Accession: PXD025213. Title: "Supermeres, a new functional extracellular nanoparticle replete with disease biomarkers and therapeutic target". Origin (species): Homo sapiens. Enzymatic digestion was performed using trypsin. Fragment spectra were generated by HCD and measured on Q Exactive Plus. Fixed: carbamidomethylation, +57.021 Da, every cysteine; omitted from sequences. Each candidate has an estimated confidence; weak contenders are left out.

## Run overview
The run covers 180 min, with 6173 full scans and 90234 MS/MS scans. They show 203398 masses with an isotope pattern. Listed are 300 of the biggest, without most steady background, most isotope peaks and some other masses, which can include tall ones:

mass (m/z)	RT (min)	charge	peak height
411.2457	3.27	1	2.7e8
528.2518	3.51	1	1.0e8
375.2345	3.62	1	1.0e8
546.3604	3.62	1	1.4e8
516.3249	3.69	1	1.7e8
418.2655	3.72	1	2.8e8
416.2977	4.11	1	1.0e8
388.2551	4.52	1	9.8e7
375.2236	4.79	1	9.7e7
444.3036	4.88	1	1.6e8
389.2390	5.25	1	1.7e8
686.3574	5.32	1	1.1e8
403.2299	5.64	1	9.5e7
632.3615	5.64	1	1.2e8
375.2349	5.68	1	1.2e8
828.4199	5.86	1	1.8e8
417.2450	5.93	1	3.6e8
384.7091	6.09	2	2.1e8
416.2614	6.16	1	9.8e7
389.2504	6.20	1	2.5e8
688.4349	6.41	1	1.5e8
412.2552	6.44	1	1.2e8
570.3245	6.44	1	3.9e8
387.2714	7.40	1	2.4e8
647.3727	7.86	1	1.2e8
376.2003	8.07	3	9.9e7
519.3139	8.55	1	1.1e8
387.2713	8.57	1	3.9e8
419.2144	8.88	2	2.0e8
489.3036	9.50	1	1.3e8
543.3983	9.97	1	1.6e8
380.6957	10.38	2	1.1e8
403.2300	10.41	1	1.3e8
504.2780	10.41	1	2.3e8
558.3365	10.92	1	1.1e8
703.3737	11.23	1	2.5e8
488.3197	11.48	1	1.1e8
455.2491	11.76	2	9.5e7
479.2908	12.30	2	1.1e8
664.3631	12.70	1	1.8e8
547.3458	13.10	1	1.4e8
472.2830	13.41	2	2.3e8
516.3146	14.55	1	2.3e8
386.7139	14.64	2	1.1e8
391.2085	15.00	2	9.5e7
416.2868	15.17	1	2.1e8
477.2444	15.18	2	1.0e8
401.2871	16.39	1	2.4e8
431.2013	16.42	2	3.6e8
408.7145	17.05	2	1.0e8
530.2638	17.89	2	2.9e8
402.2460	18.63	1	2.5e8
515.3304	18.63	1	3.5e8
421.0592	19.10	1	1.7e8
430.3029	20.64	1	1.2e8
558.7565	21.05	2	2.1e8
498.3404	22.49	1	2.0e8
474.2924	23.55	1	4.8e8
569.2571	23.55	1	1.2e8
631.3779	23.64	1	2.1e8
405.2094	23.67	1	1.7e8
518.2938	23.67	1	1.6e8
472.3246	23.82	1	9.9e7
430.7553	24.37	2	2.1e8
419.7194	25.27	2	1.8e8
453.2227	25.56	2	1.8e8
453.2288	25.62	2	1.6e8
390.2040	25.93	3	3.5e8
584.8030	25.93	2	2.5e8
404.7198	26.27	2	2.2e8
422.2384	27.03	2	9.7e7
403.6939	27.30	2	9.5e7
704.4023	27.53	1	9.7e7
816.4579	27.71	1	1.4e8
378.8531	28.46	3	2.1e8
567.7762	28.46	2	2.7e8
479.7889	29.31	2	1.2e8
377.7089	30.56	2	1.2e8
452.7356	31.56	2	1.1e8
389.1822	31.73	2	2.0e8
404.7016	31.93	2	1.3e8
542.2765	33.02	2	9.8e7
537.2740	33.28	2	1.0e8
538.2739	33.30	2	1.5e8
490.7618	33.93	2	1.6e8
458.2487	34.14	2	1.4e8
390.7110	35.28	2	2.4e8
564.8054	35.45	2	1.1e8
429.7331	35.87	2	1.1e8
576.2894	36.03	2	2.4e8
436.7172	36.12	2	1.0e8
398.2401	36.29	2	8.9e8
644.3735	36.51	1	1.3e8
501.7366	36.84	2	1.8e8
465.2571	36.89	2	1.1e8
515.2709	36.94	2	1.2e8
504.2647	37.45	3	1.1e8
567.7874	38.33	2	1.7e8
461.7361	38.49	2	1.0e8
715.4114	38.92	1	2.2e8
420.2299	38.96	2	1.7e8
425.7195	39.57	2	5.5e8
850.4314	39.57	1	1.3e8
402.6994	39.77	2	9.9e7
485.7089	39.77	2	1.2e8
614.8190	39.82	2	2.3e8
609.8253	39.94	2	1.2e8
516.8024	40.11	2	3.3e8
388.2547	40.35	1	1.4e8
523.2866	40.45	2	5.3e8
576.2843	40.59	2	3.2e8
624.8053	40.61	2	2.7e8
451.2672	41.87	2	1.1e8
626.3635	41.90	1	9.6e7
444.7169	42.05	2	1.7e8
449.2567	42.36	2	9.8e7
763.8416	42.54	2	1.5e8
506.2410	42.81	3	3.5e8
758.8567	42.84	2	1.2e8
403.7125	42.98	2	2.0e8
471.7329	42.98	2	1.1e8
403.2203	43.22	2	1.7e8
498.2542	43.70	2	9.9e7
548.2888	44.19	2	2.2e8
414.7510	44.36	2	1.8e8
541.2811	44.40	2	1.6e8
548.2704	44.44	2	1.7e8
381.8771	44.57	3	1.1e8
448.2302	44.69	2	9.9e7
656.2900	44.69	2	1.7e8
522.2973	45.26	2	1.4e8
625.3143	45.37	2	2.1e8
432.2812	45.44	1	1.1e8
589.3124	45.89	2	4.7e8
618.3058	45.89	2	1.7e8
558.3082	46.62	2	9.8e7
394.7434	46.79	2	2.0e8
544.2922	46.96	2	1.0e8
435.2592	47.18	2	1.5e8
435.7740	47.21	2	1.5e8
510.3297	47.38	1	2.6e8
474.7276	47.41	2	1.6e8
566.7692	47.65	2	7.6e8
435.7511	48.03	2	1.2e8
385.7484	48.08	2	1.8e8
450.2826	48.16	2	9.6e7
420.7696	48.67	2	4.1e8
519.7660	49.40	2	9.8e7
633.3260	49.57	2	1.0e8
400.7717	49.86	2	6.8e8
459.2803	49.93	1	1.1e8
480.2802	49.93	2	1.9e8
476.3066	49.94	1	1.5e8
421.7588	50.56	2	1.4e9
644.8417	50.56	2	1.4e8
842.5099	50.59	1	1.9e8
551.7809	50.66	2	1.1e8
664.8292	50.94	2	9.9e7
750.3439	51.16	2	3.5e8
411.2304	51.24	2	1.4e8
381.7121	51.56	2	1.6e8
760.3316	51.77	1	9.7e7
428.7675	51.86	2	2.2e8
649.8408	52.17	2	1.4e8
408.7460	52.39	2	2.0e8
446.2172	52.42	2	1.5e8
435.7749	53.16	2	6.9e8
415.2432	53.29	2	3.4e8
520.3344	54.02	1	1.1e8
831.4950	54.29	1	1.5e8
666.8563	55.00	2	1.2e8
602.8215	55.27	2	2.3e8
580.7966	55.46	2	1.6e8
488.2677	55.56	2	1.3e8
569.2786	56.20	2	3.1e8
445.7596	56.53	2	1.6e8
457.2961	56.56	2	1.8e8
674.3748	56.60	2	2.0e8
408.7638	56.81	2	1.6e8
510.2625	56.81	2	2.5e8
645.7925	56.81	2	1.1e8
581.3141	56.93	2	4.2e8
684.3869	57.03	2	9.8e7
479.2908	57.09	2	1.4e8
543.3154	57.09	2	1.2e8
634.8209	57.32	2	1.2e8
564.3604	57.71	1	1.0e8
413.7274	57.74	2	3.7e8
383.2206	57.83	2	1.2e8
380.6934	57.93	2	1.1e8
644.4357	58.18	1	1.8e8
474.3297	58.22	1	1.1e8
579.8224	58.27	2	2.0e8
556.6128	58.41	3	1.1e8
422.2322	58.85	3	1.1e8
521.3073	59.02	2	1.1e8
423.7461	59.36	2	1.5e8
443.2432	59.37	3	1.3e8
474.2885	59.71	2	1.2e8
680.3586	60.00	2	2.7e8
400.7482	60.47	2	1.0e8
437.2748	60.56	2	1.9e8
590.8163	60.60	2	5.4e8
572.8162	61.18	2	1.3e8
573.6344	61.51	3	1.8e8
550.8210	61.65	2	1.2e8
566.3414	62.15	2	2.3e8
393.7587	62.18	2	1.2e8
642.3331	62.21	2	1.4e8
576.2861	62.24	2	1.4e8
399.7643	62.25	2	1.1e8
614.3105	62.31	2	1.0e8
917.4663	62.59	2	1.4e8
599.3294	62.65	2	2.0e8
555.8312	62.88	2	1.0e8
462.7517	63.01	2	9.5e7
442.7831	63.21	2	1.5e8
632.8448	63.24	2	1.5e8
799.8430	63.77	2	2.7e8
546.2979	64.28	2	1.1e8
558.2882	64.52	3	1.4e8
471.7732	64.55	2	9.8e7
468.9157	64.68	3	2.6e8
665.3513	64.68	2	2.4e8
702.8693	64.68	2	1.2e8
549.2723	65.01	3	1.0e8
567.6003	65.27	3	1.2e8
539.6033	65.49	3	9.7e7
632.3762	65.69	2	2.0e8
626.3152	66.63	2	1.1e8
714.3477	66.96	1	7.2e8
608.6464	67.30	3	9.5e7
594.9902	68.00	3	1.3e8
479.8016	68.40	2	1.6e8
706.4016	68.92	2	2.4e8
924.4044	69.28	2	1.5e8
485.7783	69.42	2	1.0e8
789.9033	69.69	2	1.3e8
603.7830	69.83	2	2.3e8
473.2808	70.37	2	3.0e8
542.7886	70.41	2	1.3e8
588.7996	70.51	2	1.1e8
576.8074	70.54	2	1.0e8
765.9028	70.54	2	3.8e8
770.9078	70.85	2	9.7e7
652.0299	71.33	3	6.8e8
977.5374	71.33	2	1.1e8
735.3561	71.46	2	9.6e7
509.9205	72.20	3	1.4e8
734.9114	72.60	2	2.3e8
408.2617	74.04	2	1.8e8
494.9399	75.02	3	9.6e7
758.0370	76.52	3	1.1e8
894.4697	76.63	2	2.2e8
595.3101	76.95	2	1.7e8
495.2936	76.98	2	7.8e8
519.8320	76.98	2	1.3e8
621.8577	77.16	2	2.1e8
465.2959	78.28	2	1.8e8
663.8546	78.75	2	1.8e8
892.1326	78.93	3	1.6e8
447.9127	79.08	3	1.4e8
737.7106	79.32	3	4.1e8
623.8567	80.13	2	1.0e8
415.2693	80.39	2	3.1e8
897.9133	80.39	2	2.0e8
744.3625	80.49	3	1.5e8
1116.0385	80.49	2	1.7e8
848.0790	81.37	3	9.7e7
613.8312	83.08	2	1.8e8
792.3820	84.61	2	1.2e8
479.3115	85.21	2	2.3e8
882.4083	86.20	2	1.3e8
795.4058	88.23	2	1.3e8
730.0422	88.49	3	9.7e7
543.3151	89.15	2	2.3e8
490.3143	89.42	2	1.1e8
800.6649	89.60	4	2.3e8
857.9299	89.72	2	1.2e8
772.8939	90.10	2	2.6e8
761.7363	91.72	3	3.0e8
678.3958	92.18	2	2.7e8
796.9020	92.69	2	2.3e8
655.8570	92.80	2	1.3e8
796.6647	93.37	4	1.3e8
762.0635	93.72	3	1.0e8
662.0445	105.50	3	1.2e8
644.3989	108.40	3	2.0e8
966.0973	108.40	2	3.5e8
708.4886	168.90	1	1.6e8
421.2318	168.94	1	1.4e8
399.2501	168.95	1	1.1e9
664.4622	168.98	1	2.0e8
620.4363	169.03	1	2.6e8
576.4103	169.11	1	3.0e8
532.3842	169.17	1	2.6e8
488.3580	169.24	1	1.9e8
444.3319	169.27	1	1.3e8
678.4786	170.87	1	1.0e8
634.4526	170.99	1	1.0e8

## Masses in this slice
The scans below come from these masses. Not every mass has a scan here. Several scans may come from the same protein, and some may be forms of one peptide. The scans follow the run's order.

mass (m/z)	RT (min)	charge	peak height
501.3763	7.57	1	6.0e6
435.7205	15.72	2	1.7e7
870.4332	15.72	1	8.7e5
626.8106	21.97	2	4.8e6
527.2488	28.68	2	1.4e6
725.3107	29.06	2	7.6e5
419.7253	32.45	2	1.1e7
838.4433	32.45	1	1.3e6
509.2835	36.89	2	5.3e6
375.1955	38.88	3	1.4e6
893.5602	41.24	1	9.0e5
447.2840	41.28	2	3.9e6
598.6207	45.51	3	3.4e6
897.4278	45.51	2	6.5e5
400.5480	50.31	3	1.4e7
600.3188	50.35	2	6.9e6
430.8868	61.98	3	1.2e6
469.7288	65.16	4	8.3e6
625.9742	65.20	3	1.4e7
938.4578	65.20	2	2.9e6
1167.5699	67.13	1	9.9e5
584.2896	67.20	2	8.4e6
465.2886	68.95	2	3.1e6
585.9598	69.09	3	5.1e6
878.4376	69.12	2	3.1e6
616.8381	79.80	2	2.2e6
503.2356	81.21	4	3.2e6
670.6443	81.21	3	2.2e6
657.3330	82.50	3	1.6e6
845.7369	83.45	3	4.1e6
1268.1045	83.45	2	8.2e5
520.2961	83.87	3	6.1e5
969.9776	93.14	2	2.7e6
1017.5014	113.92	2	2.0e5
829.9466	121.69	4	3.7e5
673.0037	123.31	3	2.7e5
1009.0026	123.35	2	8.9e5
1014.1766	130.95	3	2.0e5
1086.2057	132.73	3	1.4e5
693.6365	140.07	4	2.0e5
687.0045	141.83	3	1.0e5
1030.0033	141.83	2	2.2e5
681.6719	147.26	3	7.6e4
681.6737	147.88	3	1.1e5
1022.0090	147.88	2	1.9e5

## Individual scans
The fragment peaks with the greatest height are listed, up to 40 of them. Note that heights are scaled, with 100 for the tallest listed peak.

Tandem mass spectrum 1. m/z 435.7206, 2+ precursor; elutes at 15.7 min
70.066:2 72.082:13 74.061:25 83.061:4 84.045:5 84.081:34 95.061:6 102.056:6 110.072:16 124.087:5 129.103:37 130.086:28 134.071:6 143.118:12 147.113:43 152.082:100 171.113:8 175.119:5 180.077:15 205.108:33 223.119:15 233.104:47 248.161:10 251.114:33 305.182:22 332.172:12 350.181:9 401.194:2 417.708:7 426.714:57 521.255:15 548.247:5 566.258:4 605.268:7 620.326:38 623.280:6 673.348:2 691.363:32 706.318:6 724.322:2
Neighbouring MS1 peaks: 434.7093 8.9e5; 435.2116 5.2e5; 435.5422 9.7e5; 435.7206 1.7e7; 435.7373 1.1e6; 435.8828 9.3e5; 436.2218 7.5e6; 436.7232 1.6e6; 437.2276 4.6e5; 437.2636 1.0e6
Fragment annotation: imm V at 72.082; imm T at 74.061; imm E-H2O at 84.045; imm K-NH3 at 84.081; imm E at 102.056; imm H at 110.072; y1-H2O at 129.103; y1-NH3 at 130.086; int AV-CO at 143.118; y1 at 147.113; a1 at 152.082; int AV at 171.113; b1 at 180.077; a2 at 223.119; b2-H2O at 233.104; y2 at 248.161; b2 at 251.114; y3 at 305.182; b3-H2O at 332.172; b3 at 350.181; parent-H2O²⁺ at 426.714; y5 at 521.255; b5-H2O at 548.247; b5 at 566.258; b6-H2O at 605.268; y6 at 620.326; b6 at 623.280; y7-H2O at 673.348; y7 at 691.363; b7-H2O at 706.318; b7 at 724.322
Leading candidate: [+42.0106]-HAVSEGTK, 85%

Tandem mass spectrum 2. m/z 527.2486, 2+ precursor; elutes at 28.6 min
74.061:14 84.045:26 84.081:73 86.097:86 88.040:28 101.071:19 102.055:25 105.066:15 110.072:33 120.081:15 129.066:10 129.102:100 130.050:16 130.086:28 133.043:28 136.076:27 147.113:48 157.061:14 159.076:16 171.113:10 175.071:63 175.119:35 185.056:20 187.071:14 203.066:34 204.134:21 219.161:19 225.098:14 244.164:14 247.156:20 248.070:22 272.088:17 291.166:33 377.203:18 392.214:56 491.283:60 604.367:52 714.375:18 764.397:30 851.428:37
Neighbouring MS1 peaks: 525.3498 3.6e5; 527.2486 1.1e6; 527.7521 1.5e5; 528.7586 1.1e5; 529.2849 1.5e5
Fragment annotation: imm T at 74.061; imm K-NH3 at 84.081; imm L/I at 86.097; a1 at 88.040; y1-H2O at 129.102; y1-NH3 at 130.086; imm C(cam) at 133.043; y1 at 147.113; a2 at 175.071; b2-H2O at 185.056; b2 at 203.066; y2 at 204.134; int SC at 248.070; b3-H2O at 272.088; y3 at 291.166; y4 at 392.214; y5 at 491.283; y6 at 604.367; y7 at 764.397; y8 at 851.428
Leading candidate: DSSCIVTSGK, 99%

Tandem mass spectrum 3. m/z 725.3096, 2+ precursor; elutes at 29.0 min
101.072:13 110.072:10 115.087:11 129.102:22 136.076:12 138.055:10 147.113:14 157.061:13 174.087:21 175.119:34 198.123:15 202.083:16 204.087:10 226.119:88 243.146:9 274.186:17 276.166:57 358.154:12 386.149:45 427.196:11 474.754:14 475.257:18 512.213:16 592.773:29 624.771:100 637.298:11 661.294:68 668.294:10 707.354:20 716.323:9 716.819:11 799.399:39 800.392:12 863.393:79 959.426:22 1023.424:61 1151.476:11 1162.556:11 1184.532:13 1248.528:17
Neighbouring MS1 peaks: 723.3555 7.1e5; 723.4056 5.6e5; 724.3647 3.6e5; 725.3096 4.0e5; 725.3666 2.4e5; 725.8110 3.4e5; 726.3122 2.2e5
Fragment annotation: imm Q at 101.072; a2 at 174.087; y1 at 175.119; int PQ-CO at 198.123; b2 at 202.083; int PQ at 226.119; y2 at 274.186; int PQC at 386.149; b4 at 427.196; y8²⁺ at 512.213; y10-CH4SO²⁺ at 592.773; y10²⁺ at 624.771; y5 at 637.298; y11²⁺ at 668.294; y7-CH4SO at 799.399; y7 at 863.393; y8-CH4SO at 959.426; y8 at 1023.424; y9 at 1151.476; y10-CH4SO at 1184.532; y10 at 1248.528
Leading candidate: NSPQCPESM[+15.9949]EVR, 99%

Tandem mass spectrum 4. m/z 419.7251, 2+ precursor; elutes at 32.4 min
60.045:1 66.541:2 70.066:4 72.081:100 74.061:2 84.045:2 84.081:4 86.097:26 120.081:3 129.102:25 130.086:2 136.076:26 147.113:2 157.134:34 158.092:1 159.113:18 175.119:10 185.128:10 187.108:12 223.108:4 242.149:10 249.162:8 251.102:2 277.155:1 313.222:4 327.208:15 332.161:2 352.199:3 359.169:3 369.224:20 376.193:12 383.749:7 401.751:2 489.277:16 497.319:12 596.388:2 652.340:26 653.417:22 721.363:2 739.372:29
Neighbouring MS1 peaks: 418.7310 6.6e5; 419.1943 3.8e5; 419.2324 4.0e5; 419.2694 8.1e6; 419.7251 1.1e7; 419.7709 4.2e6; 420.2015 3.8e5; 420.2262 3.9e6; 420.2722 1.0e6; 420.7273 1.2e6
Fragment annotation: imm S at 60.045; imm V at 72.081; imm L/I at 86.097; imm Y at 136.076; y1-NH3 at 158.092; a2 at 159.113; y1 at 175.119; b2 at 187.108; int SY-CO at 223.108; int YI-CO at 249.162; int SY at 251.102; int YI at 277.155; b3-H2O at 332.161; y3-NH3 at 359.169; y3 at 376.193; y4 at 489.277; y5 at 652.340; y6-H2O at 721.363; y6 at 739.372
Leading candidate: VSYINSR, 99%
Likely interfering peptide: AIGVKPPR/2 at m/z 419.27, with b2 at 185.128; b3 at 242.149; y3 at 369.224; y4 at 497.319; y5 at 596.388

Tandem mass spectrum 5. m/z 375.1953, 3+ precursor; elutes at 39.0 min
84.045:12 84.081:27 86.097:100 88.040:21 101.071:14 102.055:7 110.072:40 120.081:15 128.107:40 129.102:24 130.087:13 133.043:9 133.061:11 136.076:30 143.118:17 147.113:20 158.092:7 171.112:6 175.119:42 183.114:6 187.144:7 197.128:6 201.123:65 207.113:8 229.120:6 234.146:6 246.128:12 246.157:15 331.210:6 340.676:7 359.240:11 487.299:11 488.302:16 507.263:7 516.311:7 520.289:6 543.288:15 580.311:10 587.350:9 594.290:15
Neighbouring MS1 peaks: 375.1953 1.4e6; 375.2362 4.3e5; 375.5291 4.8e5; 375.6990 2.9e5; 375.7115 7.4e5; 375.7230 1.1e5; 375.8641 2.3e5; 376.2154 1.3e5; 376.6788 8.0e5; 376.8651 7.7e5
Fragment annotation: imm L/I at 86.097; imm D at 88.040; imm H at 110.072; a1 at 133.043; y1-NH3 at 158.092; y1 at 175.119; a2 at 246.128; y3 at 331.210; y6²⁺ at 340.676; y5 at 543.288
Leading candidate: CLAVHPDGVR, 90%

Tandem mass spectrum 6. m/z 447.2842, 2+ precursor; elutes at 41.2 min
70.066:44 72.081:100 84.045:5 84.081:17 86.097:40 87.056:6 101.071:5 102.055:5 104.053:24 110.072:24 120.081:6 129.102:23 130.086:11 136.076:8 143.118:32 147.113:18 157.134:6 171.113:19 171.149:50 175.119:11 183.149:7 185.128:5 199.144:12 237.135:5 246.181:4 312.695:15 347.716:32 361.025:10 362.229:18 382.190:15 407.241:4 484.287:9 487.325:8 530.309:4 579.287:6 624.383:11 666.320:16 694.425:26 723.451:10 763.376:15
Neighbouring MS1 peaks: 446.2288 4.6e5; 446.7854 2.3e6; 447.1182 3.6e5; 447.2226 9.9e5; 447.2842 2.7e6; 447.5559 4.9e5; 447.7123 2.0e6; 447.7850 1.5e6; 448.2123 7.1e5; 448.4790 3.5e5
Fragment annotation: imm V at 72.081; imm Q-NH3 at 84.045; imm K-NH3 at 84.081; imm L/I at 86.097; imm Q at 101.071; imm H at 110.072; y1-H2O at 129.102; y1-NH3 at 130.086; a2 at 143.118; y1 at 147.113; b2 at 171.113; int VV-CO at 171.149; int VV at 199.144; int VH at 237.135; y2 at 246.181; y5²⁺ at 312.695; y6²⁺ at 362.229; b4 at 407.241; y4 at 487.325; y5 at 624.383; y6 at 723.451
Leading candidate: AVVHIQVK, 99%

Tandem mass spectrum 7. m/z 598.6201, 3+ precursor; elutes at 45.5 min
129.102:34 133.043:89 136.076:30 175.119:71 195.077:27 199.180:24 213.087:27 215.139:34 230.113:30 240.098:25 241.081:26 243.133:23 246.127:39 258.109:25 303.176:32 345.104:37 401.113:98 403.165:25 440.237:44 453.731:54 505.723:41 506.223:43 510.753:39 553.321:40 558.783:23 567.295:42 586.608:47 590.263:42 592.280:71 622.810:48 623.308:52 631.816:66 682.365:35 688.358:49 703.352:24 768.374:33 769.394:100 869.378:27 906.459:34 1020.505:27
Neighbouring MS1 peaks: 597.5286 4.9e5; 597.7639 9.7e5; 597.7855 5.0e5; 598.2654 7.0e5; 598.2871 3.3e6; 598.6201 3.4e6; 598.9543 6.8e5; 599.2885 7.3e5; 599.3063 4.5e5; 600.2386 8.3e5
Fragment annotation: imm C(cam) at 133.043; y1 at 175.119; int LE-CO at 215.139; a2 at 230.113; b2-H2O at 240.098; b2-NH3 at 241.081; int LE at 243.133; b2 at 258.109; y2 at 303.176; b3-NH3 at 401.113; int ECL at 403.165; y3 at 440.237; y7²⁺ at 453.731; y8²⁺ at 510.753; y4 at 553.321; y9-NH3²⁺ at 558.783; y9²⁺ at 567.295; parent-H2O³⁺ at 592.280; y10-H2O²⁺ at 622.810; y10-NH3²⁺ at 623.308; y10²⁺ at 631.816; y5 at 682.365; y11²⁺ at 688.358; y12²⁺ at 768.374; y6 at 769.394; b7-H2O at 869.378; y7 at 906.459; y8 at 1020.505
Leading candidate: QECLELNHSELHQR with an M+1 precursor, 99%

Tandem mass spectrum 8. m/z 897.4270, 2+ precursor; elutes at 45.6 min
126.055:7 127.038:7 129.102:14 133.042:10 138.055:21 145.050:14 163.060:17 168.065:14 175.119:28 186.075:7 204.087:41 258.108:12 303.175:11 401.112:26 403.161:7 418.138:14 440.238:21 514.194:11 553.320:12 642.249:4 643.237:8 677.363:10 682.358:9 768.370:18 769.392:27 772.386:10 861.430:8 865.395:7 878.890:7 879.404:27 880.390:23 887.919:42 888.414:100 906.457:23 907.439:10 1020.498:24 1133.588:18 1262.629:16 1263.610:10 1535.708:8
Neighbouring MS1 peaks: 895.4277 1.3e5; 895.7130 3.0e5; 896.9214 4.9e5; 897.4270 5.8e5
Fragment annotation: imm C(cam) at 133.042; y1 at 175.119; b2 at 258.108; y2 at 303.175; b3-NH3 at 401.112; int ECL at 403.161; b3 at 418.138; y3 at 440.238; b4-NH3 at 514.194; y4 at 553.320; b5-H2O at 642.249; b5-NH3 at 643.237; y5 at 682.358; y12²⁺ at 768.370; y6 at 769.392; parent-H2O²⁺ at 887.919; parent-NH3²⁺ at 888.414; y7 at 906.457; y8 at 1020.498; y9 at 1133.588; y10 at 1262.629; y12 at 1535.708
Leading candidate: QECLELNHSELHQR with an M+1 precursor, 99%

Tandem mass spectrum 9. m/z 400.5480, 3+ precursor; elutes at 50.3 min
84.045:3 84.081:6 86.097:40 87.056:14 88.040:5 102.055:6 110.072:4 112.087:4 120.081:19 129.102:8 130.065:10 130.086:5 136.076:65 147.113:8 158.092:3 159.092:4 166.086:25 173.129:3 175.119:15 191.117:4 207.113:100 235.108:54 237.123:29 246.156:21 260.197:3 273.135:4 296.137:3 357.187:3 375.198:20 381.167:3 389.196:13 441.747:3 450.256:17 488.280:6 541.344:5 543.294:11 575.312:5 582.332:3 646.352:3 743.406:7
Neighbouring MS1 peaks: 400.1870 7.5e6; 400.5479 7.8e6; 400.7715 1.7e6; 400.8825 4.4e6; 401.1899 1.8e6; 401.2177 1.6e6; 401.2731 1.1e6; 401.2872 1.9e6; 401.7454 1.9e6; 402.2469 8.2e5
Fragment annotation: imm E-H2O at 84.045; imm L/I at 86.097; a1 at 87.056; imm E at 102.055; imm R-NH3 at 112.087; y1-NH3 at 158.092; imm W at 159.092; y1 at 175.119; y2 at 246.156; a2 at 273.135; y3-H2O at 357.187; y3 at 375.198; y8-NH3²⁺ at 441.747; y8²⁺ at 450.256; y4 at 488.280; y9²⁺ at 543.294; y5 at 575.312; y6 at 646.352; y7 at 743.406
Leading candidate: NWRPASLEAR, 99%

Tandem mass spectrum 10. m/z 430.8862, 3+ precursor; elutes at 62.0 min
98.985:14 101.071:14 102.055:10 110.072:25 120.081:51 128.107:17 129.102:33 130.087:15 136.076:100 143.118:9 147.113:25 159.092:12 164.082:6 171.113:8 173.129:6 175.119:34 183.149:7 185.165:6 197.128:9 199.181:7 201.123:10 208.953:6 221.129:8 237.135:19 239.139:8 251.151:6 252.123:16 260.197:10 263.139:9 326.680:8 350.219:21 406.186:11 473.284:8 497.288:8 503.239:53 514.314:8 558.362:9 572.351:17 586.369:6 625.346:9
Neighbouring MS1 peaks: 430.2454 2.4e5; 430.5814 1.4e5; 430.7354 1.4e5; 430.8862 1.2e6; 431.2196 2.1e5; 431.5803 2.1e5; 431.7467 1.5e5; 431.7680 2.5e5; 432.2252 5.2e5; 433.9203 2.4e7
Fragment annotation: imm Q at 101.071; imm H at 110.072; imm F at 120.081; imm Y at 136.076; y1 at 175.119; b2 at 237.135; int HL at 251.151; y4²⁺ at 252.123; b3 at 350.219; y3 at 406.186; b4 at 497.288; y4 at 503.239; b5 at 625.346
Leading candidate: VHLFQYPCAR, 99%

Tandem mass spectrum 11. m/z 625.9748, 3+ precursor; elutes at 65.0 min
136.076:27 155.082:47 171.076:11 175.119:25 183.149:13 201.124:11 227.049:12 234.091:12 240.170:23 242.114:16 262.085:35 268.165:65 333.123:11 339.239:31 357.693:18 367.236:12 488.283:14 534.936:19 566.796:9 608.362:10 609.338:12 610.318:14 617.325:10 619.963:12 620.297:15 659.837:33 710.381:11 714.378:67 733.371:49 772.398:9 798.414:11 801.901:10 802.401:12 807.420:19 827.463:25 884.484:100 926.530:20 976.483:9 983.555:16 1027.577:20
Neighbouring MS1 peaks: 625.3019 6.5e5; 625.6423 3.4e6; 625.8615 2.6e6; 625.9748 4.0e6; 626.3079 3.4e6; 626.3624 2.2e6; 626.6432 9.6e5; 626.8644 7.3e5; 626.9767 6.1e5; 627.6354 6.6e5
Fragment annotation: y1 at 175.119; y13³⁺ at 534.936; y10²⁺ at 566.796; parent-H2O³⁺ at 619.963; parent-NH3³⁺ at 620.297; y11²⁺ at 659.837; y12²⁺ at 733.371; y13²⁺ at 801.901; y13²⁺ 13C at 802.401; y9 at 976.483
Leading candidate: GTDHFWRPAAQFESAR, 90%
Likely interfering peptide: TCAYTNHTVLPEALER/3 at m/z 625.64, with b2 at 262.085; b3 at 333.123; y4 at 488.283; y5 at 617.325; y6 at 714.378; y7 at 827.463; y8 at 926.530; y9 at 1027.577

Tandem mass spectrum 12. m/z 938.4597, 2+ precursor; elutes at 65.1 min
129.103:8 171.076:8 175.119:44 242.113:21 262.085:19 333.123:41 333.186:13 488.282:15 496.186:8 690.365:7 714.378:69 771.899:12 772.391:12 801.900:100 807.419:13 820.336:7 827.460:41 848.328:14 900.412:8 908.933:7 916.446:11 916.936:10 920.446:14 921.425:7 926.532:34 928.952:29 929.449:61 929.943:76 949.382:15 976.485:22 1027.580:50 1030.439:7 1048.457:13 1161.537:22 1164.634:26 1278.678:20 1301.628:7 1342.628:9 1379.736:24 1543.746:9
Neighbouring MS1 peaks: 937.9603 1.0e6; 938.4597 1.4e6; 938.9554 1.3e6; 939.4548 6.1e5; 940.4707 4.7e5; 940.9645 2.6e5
Fragment annotation: y1 at 175.119; b2 at 262.085; b3 at 333.123; y4 at 488.282; b4 at 496.186; y12²⁺ at 690.365; y6 at 714.378; y13²⁺ at 771.899; y14²⁺ at 807.419; a7 at 820.336; y7 at 827.460; b7 at 848.328; y8 at 926.532; parent-H2O²⁺ at 928.952; parent-NH3²⁺ at 929.449; parent-NH3²⁺ 13C at 929.943; b8 at 949.382; y9 at 1027.580; b9-H2O at 1030.439; b9 at 1048.457; b10 at 1161.537; y10 at 1164.634; y11 at 1278.678; y12 at 1379.736
Leading candidate: TCAYTNHTVLPEALER with an M+1 precursor, 90%

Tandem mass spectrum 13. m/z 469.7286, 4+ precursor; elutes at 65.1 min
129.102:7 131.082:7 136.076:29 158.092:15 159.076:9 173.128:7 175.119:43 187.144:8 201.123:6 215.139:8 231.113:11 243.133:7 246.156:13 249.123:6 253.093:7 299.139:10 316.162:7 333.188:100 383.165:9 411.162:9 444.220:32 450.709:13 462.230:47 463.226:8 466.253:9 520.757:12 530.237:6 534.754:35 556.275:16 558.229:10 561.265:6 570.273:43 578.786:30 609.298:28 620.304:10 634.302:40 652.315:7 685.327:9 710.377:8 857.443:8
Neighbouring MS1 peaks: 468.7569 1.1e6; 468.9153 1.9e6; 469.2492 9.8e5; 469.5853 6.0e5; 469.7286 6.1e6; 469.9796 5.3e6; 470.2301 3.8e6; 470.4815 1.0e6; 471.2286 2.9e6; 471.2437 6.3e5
Fragment annotation: a2 at 131.082; y1-NH3 at 158.092; b2 at 159.076; y1 at 175.119; y2 at 246.156; int DH at 253.093; y3-NH3 at 316.162; y3 at 333.188; a4 at 383.165; b4 at 411.162; y4-H2O at 444.220; b7²⁺ at 450.709; y4 at 462.230; a5 at 530.237; b9²⁺ at 534.754; b5 at 558.229; b10-H2O²⁺ at 561.265; b10²⁺ at 570.273; y5 at 609.298; b11²⁺ at 634.302
Leading candidate: GTDHFWRPAAQFESAR, 99%

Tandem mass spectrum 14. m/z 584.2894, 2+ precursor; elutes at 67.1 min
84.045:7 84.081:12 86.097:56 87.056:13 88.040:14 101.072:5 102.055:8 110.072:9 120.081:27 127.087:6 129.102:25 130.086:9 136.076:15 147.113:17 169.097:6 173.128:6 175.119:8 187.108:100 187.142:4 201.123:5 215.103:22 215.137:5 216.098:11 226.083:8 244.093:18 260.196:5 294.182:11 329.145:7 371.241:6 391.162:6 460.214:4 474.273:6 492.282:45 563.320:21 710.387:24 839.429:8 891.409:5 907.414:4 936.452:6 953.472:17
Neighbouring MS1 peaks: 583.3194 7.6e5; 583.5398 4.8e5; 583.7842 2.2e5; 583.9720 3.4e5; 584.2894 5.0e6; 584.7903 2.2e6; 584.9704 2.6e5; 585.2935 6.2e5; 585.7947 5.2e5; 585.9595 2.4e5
Fragment annotation: imm E-H2O at 84.045; imm K-NH3 at 84.081; imm N at 87.056; a1 at 88.040; imm E at 102.055; imm F at 120.081; y1-H2O at 129.102; y1-NH3 at 130.086; y1 at 147.113; int AP at 169.097; a2 at 187.108; b2 at 215.103; int NE-CO at 216.098; int NE-H2O at 226.083; int NE at 244.093; y2 at 294.182; b3 at 329.145; int NEF at 391.162; y4-H2O at 474.273; y4 at 492.282; y5 at 563.320; y6 at 710.387; y7 at 839.429; y8-NH3 at 936.452; y8 at 953.472
Leading candidate: DVNEFAPTFK, 99%

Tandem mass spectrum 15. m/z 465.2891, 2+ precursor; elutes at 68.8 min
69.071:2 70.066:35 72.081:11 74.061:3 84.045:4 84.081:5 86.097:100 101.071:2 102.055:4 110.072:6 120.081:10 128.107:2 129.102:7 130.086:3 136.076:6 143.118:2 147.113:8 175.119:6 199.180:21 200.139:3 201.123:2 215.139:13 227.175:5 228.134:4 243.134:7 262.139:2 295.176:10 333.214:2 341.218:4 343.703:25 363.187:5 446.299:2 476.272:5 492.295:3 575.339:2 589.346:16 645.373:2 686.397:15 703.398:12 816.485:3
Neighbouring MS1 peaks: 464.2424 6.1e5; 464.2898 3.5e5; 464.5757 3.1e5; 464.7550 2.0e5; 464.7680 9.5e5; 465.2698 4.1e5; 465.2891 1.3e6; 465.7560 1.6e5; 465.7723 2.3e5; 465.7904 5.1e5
Fragment annotation: imm T at 74.061; imm K-NH3 at 84.081; imm L/I at 86.097; y1-H2O at 129.102; y1-NH3 at 130.086; y1 at 147.113; a2 at 199.180; int IN-CO at 200.139; int LT at 215.139; b2 at 227.175; int IN at 228.134; y2 at 262.139; b3 at 341.218; y3 at 363.187; y4 at 476.272; y6 at 703.398; y7 at 816.485
Leading candidate: IINILTDK, 99%

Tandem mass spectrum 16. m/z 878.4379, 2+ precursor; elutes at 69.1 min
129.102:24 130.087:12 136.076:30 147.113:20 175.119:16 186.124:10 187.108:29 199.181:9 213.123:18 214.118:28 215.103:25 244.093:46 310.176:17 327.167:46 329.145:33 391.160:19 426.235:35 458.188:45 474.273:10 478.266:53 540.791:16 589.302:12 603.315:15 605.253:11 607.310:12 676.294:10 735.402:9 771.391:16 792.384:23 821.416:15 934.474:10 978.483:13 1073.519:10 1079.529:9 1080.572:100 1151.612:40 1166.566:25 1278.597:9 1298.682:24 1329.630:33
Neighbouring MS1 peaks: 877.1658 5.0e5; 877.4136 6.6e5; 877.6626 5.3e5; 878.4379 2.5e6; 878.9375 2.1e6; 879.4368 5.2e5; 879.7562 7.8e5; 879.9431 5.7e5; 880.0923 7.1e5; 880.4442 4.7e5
Relative to scan 14, the neutral mass is about 588.30 Da heavier. The peaks in common include scan 14's b2, b3 and y1. Shifted by that mass: that scan's y4 to 1080.572 (y9 here), y5 to 1151.612 (y10 here), y6 to 1298.682 (y11 here).
Fragment annotation: y1-H2O at 129.102; y1-NH3 at 130.087; imm Y at 136.076; y1 at 147.113; int VN-CO at 186.124; a2 at 187.108; int VN at 214.118; b2 at 215.103; int NE at 244.093; y2 at 310.176; b3 at 329.145; int NEF at 391.160; int KEPA at 426.235; b4 at 458.188; int PTFK at 474.273; y4 at 478.266; y9²⁺ at 540.791; y5-H2O at 589.302; int PTFKE at 603.315; b5 at 605.253; y5 at 607.310; b6 at 676.294; y6 at 735.402; y13²⁺ at 771.391; y9 at 1080.572; y10 at 1151.612; b11 at 1278.597; y11 at 1298.682
Leading candidate: DVNEFAPTFKEPAYK, 99%

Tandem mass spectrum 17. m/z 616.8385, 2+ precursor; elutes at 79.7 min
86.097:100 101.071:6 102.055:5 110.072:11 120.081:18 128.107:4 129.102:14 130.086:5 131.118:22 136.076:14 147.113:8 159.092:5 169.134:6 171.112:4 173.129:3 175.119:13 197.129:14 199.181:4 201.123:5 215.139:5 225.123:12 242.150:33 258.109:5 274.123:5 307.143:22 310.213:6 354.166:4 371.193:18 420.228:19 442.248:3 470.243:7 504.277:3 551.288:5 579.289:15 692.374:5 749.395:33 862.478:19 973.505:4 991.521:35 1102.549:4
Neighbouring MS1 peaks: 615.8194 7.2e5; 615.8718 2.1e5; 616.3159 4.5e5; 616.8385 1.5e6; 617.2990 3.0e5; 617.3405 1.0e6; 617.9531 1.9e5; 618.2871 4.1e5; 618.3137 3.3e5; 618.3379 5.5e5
Fragment annotation: imm L/I at 86.097; imm Q at 101.071; imm E at 102.055; imm F at 120.081; int IG at 171.112; y1 at 175.119; b2-NH3 at 225.123; b2 at 242.150; int QE at 258.109; b3-NH3 at 354.166; b3 at 371.193; y10-H2O²⁺ at 551.288; y5 at 579.289; y6 at 692.374; y7 at 749.395; y8 at 862.478; y9-H2O at 973.505; y9 at 991.521; y10-NH3 at 1102.549
Leading candidate: LQEIGLGAFER, 99%

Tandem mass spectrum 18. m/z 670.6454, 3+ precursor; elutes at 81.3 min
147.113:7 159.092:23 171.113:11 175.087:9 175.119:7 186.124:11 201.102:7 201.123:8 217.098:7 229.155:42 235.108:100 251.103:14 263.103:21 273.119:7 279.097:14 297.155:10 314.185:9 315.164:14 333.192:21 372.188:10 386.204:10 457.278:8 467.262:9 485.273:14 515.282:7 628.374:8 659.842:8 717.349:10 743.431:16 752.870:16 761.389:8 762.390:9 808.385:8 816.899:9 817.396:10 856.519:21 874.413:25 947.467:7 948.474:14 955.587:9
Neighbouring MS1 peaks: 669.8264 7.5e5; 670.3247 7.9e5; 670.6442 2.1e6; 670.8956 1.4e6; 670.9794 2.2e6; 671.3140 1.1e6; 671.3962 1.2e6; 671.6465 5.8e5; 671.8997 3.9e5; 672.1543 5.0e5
Fragment annotation: y1 at 147.113; imm W at 159.092; a2 at 235.108; b2 at 263.103; y2 at 333.192; y10²⁺ at 659.842; y11²⁺ at 717.349; y12²⁺ at 752.870; y13-NH3²⁺ at 808.385; y13²⁺ at 816.899; y6 at 817.396; y14²⁺ at 874.413
Leading candidate: DFDQADTFRPAEFHWK, 99%
Likely interfering peptide: LGGSAVISLEGKPL/2 at m/z 670.90, with b2 at 171.113; y2 at 229.155; b4 at 315.164; b5 at 386.204; b6 at 485.273; y7 at 743.431; y8 at 856.519; y9 at 955.587

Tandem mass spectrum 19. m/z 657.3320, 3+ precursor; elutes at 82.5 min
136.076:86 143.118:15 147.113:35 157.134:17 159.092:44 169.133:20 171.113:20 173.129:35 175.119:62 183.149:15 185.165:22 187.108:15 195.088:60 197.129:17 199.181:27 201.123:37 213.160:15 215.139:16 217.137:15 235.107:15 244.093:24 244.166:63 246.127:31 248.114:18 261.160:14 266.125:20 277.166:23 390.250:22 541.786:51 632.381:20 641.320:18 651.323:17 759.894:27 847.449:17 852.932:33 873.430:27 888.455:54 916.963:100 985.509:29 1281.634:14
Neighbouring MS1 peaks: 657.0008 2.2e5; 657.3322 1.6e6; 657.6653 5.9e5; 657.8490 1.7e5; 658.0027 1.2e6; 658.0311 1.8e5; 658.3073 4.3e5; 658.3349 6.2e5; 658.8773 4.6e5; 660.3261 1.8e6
Fragment annotation: imm W at 159.092; y1 at 175.119; b2 at 195.088; y3-NH3²⁺ at 246.127; b3-H2O at 248.114; b3 at 266.125; parent-H2O³⁺ at 651.323; y13²⁺ at 759.894; y6 at 847.449; y14²⁺ at 852.932; y15²⁺ at 888.455; y16²⁺ at 916.963
Leading candidate: HGAWGNSAVSRPLEFWR, 90%

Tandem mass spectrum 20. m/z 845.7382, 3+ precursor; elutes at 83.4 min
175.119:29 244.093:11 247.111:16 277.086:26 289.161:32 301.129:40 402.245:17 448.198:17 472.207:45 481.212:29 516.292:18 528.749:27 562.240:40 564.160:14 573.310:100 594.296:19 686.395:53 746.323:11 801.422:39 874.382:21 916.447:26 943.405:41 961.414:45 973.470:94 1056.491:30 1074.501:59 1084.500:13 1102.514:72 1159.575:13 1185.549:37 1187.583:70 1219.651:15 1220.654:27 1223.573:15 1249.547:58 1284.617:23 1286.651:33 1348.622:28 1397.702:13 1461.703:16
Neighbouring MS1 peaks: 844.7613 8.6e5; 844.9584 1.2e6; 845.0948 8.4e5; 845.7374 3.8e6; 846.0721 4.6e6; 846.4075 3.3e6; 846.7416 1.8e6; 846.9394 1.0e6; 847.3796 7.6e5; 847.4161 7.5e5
Fragment annotation: y1 at 175.119; int VM[+15.9949] at 247.111; int M[+15.9949]E at 277.086; y2 at 289.161; b2 at 301.129; y3 at 402.245; b3 at 448.198; b8-H2O²⁺ at 472.207; b8²⁺ at 481.212; y4 at 516.292; b9-H2O²⁺ at 528.749; b4 at 562.240; y5 at 573.310; b10²⁺ at 594.296; y6 at 686.395; b6 at 746.323; y7 at 801.422; b7 at 874.382; y8 at 916.447; b8-H2O at 943.405; b8 at 961.414; y9 at 973.470; b9-H2O at 1056.491; b9 at 1074.501; y10-H2O at 1084.500; y10 at 1102.514; y11-CH4SO at 1185.549; b10 at 1187.583; y11 at 1249.547; y12-CH4SO at 1284.617; b11 at 1286.651; y12 at 1348.622; y13-CH4SO at 1397.702; y13 at 1461.703
Leading candidate: YHFNPSQSILVM[+15.9949]EGDDIGNINR, 99%

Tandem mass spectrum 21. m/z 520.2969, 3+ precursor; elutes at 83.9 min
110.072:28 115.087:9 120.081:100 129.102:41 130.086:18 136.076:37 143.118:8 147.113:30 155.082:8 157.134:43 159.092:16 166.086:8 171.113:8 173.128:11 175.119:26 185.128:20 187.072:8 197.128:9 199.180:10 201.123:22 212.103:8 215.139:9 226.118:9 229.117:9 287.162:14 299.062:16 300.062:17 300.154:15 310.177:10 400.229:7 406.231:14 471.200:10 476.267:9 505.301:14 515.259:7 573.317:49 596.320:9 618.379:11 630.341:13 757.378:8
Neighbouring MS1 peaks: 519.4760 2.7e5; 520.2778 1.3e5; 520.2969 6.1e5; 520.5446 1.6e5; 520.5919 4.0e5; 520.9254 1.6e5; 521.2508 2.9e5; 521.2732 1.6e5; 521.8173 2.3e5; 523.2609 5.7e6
Fragment annotation: y1-H2O at 129.102; y1-NH3 at 130.086; y1 at 147.113; a2 at 157.134; b2 at 185.128; int EGL at 300.154; y4 at 406.231; y5 at 505.301; y6 at 618.379
Leading candidate: AIAEGLGSELLVGTTK, 90%

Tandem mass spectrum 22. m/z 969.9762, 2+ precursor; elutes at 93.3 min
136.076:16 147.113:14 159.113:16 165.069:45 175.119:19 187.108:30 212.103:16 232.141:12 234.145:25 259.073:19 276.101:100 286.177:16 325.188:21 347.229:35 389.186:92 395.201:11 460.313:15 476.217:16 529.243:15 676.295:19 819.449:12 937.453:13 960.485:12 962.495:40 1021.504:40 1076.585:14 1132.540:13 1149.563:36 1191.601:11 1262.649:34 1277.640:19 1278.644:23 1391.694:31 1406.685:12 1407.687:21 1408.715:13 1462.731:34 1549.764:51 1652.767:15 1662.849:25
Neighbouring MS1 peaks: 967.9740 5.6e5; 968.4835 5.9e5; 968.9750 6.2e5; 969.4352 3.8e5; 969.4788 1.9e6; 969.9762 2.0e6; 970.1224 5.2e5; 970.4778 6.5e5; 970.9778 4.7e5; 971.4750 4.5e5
Fragment annotation: no ion series assigned
Leading candidate: no confident match

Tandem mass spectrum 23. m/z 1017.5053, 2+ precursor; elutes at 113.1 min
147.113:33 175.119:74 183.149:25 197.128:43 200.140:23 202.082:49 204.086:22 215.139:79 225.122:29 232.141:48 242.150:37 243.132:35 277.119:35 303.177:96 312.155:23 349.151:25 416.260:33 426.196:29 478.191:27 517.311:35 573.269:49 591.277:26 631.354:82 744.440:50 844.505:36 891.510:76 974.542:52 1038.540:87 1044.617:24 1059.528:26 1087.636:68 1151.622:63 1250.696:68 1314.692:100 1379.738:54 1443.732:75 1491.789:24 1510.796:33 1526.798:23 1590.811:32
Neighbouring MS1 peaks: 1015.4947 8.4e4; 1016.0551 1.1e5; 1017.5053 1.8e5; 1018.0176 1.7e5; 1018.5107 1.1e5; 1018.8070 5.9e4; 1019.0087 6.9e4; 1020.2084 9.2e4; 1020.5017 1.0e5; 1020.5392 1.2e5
Fragment annotation: y1 at 175.119; int SN at 202.082; a2 at 215.139; b2-H2O at 225.122; y2 at 232.141; int IAG at 242.150; b2 at 243.132; int FE at 277.119; y3 at 303.177; b3-H2O at 312.155; int SNF at 349.151; y4 at 416.260; b4-H2O at 426.196; int SNFE at 478.191; y5 at 517.311; b5-H2O at 573.269; b5 at 591.277; y6 at 631.354; y7 at 744.440; y8 at 891.510; y9-CH4SO at 974.542; y9 at 1038.540; y10 at 1151.622; y11-CH4SO at 1250.696; y11 at 1314.692; y12-CH4SO at 1379.738; y12 at 1443.732; y13-CH4SO at 1526.798; y13 at 1590.811
Leading candidate: EISNFEYLM[+15.9949]FLNTIAGR, 99%

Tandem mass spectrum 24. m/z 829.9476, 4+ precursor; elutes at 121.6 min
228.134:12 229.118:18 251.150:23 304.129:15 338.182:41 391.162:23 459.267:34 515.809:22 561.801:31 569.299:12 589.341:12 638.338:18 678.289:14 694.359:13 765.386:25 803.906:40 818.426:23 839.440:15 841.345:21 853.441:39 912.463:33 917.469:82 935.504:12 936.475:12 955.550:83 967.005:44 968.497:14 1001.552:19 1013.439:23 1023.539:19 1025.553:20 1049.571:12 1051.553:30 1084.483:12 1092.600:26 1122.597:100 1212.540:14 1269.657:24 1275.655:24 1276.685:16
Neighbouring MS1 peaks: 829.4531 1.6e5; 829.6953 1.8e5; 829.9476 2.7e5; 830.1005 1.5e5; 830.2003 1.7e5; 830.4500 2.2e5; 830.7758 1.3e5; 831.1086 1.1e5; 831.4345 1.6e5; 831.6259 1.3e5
Fragment annotation: int VQ at 228.134; int LD at 229.118; y2 at 338.182; y9²⁺ at 561.801; b17³⁺ at 569.299; y5 at 694.359; y6 at 765.386; b16²⁺ at 803.906; b17²⁺ at 853.441; y7 at 912.463; b18²⁺ at 917.469; b19²⁺ at 967.005; b20²⁺ at 1023.539; y8 at 1025.553; y9 at 1122.597; y10 at 1269.657
Leading candidate: AVLTHSIQSAM[+15.9949]HSIGGVQVLFPLFAQLDYR with an M+2 precursor, 90%

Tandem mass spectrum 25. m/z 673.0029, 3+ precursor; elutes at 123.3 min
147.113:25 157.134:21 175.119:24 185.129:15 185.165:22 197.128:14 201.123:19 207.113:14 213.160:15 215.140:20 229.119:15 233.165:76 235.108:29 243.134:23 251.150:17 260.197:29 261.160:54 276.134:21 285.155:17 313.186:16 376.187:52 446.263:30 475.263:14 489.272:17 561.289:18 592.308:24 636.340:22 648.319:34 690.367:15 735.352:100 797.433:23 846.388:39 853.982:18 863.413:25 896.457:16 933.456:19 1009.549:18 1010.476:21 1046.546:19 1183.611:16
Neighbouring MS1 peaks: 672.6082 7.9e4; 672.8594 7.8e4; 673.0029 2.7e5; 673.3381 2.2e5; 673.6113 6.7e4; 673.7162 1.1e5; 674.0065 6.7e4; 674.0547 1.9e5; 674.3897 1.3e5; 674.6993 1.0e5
Fragment annotation: y1 at 147.113; int LD-CO at 201.123; int LE-CO at 215.140; int LD at 229.119; a2 at 233.165; int LE at 243.134; y2 at 260.197; b2 at 261.160; int FQ at 276.134; int FLD at 376.187; y4 at 446.263; b4 at 489.272; y5 at 561.289; b5 at 636.340; y6 at 648.319; y7 at 735.352; y8-NH3 at 846.388; y8 at 863.413; y9 at 1010.476
Leading candidate: LFLDFLEEFQSSDGEIK, 99%

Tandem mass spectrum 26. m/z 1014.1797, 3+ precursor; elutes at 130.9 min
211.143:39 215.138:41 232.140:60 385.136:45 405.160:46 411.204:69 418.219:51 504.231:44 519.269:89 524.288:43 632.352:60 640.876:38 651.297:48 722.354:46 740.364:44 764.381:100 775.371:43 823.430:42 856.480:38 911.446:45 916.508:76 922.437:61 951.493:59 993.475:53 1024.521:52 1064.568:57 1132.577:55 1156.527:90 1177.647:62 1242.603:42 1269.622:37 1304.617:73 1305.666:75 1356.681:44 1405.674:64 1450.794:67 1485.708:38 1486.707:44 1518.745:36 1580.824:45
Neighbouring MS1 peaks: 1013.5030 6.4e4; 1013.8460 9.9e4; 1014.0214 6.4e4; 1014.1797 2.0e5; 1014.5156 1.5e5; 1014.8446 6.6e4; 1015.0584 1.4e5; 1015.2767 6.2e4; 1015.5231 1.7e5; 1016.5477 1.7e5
Fragment annotation: y2 at 232.140; int PDGD at 385.136; int PCF at 405.160; y3 at 418.219; int PCFV at 504.231; y4 at 519.269; y5 at 632.352; int PCFVF at 651.297; b6 at 764.381; b7 at 911.446; y8 at 916.508; b8 at 1024.521; y10 at 1132.577; y12 at 1304.617; y13 at 1405.674; y14 at 1518.745
Leading candidate: FIPCFVFLPDGDILTGDSEGNILTWGR with an M+1 precursor, 90%

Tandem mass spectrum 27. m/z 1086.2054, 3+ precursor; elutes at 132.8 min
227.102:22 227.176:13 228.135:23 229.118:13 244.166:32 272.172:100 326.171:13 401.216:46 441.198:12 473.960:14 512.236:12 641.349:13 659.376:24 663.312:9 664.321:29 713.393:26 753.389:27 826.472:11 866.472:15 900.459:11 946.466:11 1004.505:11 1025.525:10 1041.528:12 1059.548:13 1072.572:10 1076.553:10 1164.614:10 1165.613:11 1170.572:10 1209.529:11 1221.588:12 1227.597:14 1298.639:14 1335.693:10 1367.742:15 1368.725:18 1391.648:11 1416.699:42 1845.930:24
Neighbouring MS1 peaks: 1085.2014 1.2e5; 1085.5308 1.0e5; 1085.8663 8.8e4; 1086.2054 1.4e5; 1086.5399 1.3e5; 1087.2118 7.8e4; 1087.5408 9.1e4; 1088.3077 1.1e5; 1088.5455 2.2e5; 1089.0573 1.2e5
Fragment annotation: b2 at 228.135; y2 at 272.172; int PEV at 326.171; y3 at 401.216; int PEVD at 441.198; int PEVDA at 512.236; y6 at 713.393; y7 at 826.472; y9 at 1072.572; y16 at 1845.930
Leading candidate: VQCFGEDVCISIPEVDAYVM[+15.9949]VLQAIEPR with an M+3 precursor, 90%

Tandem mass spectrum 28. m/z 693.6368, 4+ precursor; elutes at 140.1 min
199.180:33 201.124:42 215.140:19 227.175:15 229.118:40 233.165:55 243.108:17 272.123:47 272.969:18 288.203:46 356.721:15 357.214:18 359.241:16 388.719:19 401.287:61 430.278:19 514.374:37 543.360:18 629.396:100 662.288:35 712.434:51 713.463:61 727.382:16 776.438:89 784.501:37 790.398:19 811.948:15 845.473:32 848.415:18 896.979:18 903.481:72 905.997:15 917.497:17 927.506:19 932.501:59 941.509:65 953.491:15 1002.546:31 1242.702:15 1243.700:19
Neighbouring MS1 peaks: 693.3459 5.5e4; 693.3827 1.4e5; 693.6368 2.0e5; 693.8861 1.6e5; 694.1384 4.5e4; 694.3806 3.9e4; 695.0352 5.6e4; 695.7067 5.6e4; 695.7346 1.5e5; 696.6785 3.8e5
Fragment annotation: y2 at 288.203; y6-CH4SO²⁺ at 356.721; y6²⁺ at 388.719; y3 at 401.287; y4 at 514.374; y5 at 629.396; y6-CH4SO at 712.434; y6 at 776.438; b14²⁺ at 811.948; b7 at 848.415; b16-H2O²⁺ at 896.979; b16²⁺ at 905.997; b17-H2O²⁺ at 932.501; b17²⁺ at 941.509
Leading candidate: KKDDFVDLLLQHIGTSAIM[+15.9949]DLLLR with an M+1 precursor, 90%

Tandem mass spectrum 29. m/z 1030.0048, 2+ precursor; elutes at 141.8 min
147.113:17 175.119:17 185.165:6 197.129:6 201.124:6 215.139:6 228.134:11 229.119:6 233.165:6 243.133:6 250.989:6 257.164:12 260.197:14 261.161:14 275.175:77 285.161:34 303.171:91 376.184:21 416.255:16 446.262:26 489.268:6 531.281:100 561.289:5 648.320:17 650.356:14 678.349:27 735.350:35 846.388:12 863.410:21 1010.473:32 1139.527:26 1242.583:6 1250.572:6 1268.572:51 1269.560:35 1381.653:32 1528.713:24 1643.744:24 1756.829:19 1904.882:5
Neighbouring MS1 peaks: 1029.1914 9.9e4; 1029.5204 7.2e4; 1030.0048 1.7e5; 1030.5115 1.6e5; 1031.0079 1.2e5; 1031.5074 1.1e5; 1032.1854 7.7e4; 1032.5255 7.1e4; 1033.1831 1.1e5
Relative to scan 25, the neutral mass is about 42.01 Da heavier. Shared peaks include scan 25's y1, y2, y4, y5, y6, y7, y8 and y9. Moved by the same mass: scan 25's b2 to 303.171, b4 to 531.281, b5 to 678.349.
Fragment annotation: y1 at 147.113; int LD-CO at 201.124; int LE-CO at 215.139; int LD at 229.119; int FL-CO at 233.165; int LE at 243.133; y2 at 260.197; int FL at 261.161; a2 at 275.175; b2-H2O at 285.161; b2 at 303.171; int FLD at 376.184; b3 at 416.255; y4 at 446.262; int LDFL at 489.268; b4 at 531.281; y5 at 561.289; y6 at 648.320; a5 at 650.356; b5 at 678.349; y7 at 735.350; y8-NH3 at 846.388; y8 at 863.410; y9 at 1010.473; y10 at 1139.527; y11 at 1268.572; y12 at 1381.653; y13 at 1528.713; y14 at 1643.744; y15 at 1756.829
Leading candidate: [+42.0106]-LFLDFLEEFQSSDGEIK, 85%

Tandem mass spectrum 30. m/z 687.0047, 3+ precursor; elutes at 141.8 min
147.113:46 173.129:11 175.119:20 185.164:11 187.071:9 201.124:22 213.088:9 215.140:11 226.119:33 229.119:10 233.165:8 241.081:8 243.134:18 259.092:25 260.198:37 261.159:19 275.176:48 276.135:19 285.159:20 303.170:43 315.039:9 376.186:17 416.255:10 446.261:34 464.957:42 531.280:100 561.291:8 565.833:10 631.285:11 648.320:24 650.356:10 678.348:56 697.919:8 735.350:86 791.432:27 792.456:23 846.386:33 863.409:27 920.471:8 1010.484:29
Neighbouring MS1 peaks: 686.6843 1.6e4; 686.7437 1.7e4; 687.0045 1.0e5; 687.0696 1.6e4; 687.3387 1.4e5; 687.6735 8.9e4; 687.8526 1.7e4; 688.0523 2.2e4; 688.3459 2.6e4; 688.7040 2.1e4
Same neutral mass as scan 29, in a different charge state and at about the same time. Shared peaks include scan 29's y1, y2, y4, y5, y6, y7, y8 and y9.
Fragment annotation: y1 at 147.113; int GE at 187.071; int LD-CO at 201.124; int LE-CO at 215.140; int LD at 229.119; int FL-CO at 233.165; int EE-H2O at 241.081; int LE at 243.134; int EE at 259.092; y2 at 260.198; int FL at 261.159; a2 at 275.176; int FQ at 276.135; b2-H2O at 285.159; b2 at 303.170; int FLD at 376.186; b3 at 416.255; y4 at 446.261; b4 at 531.280; y5 at 561.291; y6-NH3 at 631.285; y6 at 648.320; a5 at 650.356; b5 at 678.348; y7 at 735.350; b6 at 791.432; y8-NH3 at 846.386; y8 at 863.409; b7 at 920.471; y9 at 1010.484
Leading candidate: [+42.0106]-LFLDFLEEFQSSDGEIK, 90%

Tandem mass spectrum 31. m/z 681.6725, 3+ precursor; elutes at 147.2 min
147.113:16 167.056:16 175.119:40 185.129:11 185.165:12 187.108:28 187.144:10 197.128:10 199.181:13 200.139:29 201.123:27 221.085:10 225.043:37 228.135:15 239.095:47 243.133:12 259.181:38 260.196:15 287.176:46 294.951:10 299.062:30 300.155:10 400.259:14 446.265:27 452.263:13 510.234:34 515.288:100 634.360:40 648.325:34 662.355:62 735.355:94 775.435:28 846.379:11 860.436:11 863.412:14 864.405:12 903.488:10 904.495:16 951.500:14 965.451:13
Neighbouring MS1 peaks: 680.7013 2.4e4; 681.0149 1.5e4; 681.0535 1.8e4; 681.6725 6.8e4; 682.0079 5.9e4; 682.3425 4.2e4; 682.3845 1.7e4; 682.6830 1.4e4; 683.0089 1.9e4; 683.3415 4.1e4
Relative to scan 25, this peptide measures about 26.01 Da heavier. The peaks in common include scan 25's y1, y2, y4, y6, y7 and y8. Shifted by that mass: scan 25's b2 to 287.176, b4 to 515.288, b5 to 662.355.
Fragment annotation: y1 at 147.113; int LE at 243.133; a2 at 259.181; y2 at 260.196; b2 at 287.176; int GEI at 300.155; b3 at 400.259; y4 at 446.265; b4 at 515.288; a5 at 634.360; y6 at 648.325; b5 at 662.355; y7 at 735.355; b6 at 775.435; y8-NH3 at 846.379; y8 at 863.412; b7 at 904.495
Leading candidate: [+26.0157]-LFLDFLEEFQSSDGEIK, 90%

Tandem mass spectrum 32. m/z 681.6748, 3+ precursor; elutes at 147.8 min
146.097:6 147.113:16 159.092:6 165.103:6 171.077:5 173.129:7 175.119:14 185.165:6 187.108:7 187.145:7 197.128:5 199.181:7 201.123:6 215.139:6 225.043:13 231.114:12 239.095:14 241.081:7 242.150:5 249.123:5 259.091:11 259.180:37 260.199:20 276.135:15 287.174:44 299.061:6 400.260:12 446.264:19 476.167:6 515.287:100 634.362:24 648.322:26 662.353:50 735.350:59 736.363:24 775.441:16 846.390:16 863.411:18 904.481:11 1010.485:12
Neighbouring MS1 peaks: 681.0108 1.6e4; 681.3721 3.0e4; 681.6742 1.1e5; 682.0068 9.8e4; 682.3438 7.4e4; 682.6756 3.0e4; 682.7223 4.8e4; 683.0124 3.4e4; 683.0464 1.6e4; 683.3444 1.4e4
Same precursor as scan 31. Recurring here: that scan's b6, b7, y1, y2, y4, y6, y7 and y8.
Fragment annotation: y1 at 147.113; int EE-H2O at 241.081; int EE at 259.091; a2 at 259.180; y2 at 260.199; int FQ at 276.135; b2 at 287.174; b3 at 400.260; y4 at 446.264; b4 at 515.287; a5 at 634.362; y6 at 648.322; b5 at 662.353; y7 at 735.350; b6 at 775.441; y8-NH3 at 846.390; y8 at 863.411; b7 at 904.481; y9 at 1010.485
Leading candidate: [+26.0157]-LFLDFLEEFQSSDGEIK, 90%

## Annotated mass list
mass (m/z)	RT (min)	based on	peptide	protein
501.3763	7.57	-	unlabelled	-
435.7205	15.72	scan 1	[+42.0106]-HAVSEGTK	H2BC5 (or a close relative)
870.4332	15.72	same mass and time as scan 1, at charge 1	[+42.0106]-HAVSEGTK	H2BC5 (or a close relative)
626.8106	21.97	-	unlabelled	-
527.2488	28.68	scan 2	DSSCIVTSGK	EML3
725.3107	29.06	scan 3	NSPQCPESM[+15.9949]EVR	LRBA
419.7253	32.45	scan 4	VSYINSR	CLSTN2
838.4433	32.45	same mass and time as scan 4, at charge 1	VSYINSR	CLSTN2
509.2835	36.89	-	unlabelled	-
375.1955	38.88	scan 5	CLAVHPDGVR	EML3
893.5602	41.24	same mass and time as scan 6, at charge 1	AVVHIQVK	CLSTN2
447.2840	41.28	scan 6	AVVHIQVK	CLSTN2
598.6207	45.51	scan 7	QECLELNHSELHQR with an M+1 precursor	CLSTN2
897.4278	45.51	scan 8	QECLELNHSELHQR with an M+1 precursor	CLSTN2
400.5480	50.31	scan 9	NWRPASLEAR	CLSTN2
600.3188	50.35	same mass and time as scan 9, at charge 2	NWRPASLEAR	CLSTN2
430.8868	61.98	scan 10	VHLFQYPCAR	EML3
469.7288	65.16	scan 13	GTDHFWRPAAQFESAR	CLSTN2
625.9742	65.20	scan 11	GTDHFWRPAAQFESAR	CLSTN2
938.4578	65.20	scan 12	TCAYTNHTVLPEALER with an M+1 precursor	-
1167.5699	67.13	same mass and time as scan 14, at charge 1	DVNEFAPTFK	CLSTN2
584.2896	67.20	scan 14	DVNEFAPTFK	CLSTN2
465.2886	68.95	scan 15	IINILTDK	LRBA
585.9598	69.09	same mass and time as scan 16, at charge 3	DVNEFAPTFKEPAYK	CLSTN2
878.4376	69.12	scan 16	DVNEFAPTFKEPAYK	CLSTN2
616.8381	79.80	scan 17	LQEIGLGAFER	EML3
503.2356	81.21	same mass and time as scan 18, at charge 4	DFDQADTFRPAEFHWK	CLSTN2
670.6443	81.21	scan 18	DFDQADTFRPAEFHWK	CLSTN2
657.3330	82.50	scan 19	HGAWGNSAVSRPLEFWR	LRBA
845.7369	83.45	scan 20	YHFNPSQSILVM[+15.9949]EGDDIGNINR	CLSTN2
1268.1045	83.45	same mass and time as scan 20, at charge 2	YHFNPSQSILVM[+15.9949]EGDDIGNINR	CLSTN2
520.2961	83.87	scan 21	AIAEGLGSELLVGTTK	EML3
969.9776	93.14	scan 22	unlabelled	-
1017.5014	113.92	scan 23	EISNFEYLM[+15.9949]FLNTIAGR	LRBA (or a close relative)
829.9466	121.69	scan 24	AVLTHSIQSAM[+15.9949]HSIGGVQVLFPLFAQLDYR with an M+2 precursor	LRBA
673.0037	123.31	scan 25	LFLDFLEEFQSSDGEIK	MCM6
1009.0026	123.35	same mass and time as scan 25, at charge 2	LFLDFLEEFQSSDGEIK	MCM6
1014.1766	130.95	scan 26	FIPCFVFLPDGDILTGDSEGNILTWGR with an M+1 precursor	EML3
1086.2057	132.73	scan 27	VQCFGEDVCISIPEVDAYVM[+15.9949]VLQAIEPR with an M+3 precursor	CLSTN2
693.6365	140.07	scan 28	KKDDFVDLLLQHIGTSAIM[+15.9949]DLLLR with an M+1 precursor	PPP6R1
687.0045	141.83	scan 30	[+42.0106]-LFLDFLEEFQSSDGEIK	MCM6
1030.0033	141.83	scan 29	[+42.0106]-LFLDFLEEFQSSDGEIK	MCM6
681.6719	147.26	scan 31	[+26.0157]-LFLDFLEEFQSSDGEIK	MCM6
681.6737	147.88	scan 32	[+26.0157]-LFLDFLEEFQSSDGEIK	MCM6
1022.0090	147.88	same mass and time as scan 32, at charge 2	[+26.0157]-LFLDFLEEFQSSDGEIK	MCM6

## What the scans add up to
- Scans 2, 5, 10, 17, 21 and 26: 6 peptides of Echinoderm microtubule-associated protein-like 3 (EML3, Q32P44). These scans cover residues 310-319, 350-360, 417-426, 461-487, 562-577 and 818-827 of its 896 residues.
- Scans 3, 15, 19, 23 and 24: 5 peptides of Lipopolysaccharide-responsive and beige-like anchor protein (LRBA, P50851). These scans cover residues 457-486, 828-839, 1957-1981 and 2219-2235 of its 2863 residues. 1 of the peptides could also come from a close relative.
- Scans 4, 6, 7, 8, 9, 11, 13, 14, 16, 18, 20 and 27: 10 peptides of Calsyntenin-2 (CLSTN2, Q9H4D0). These scans cover residues 144-166, 430-445, 559-580, 585-591, 607-634, 639-654, 710-723 and 756-765 of its 955 residues.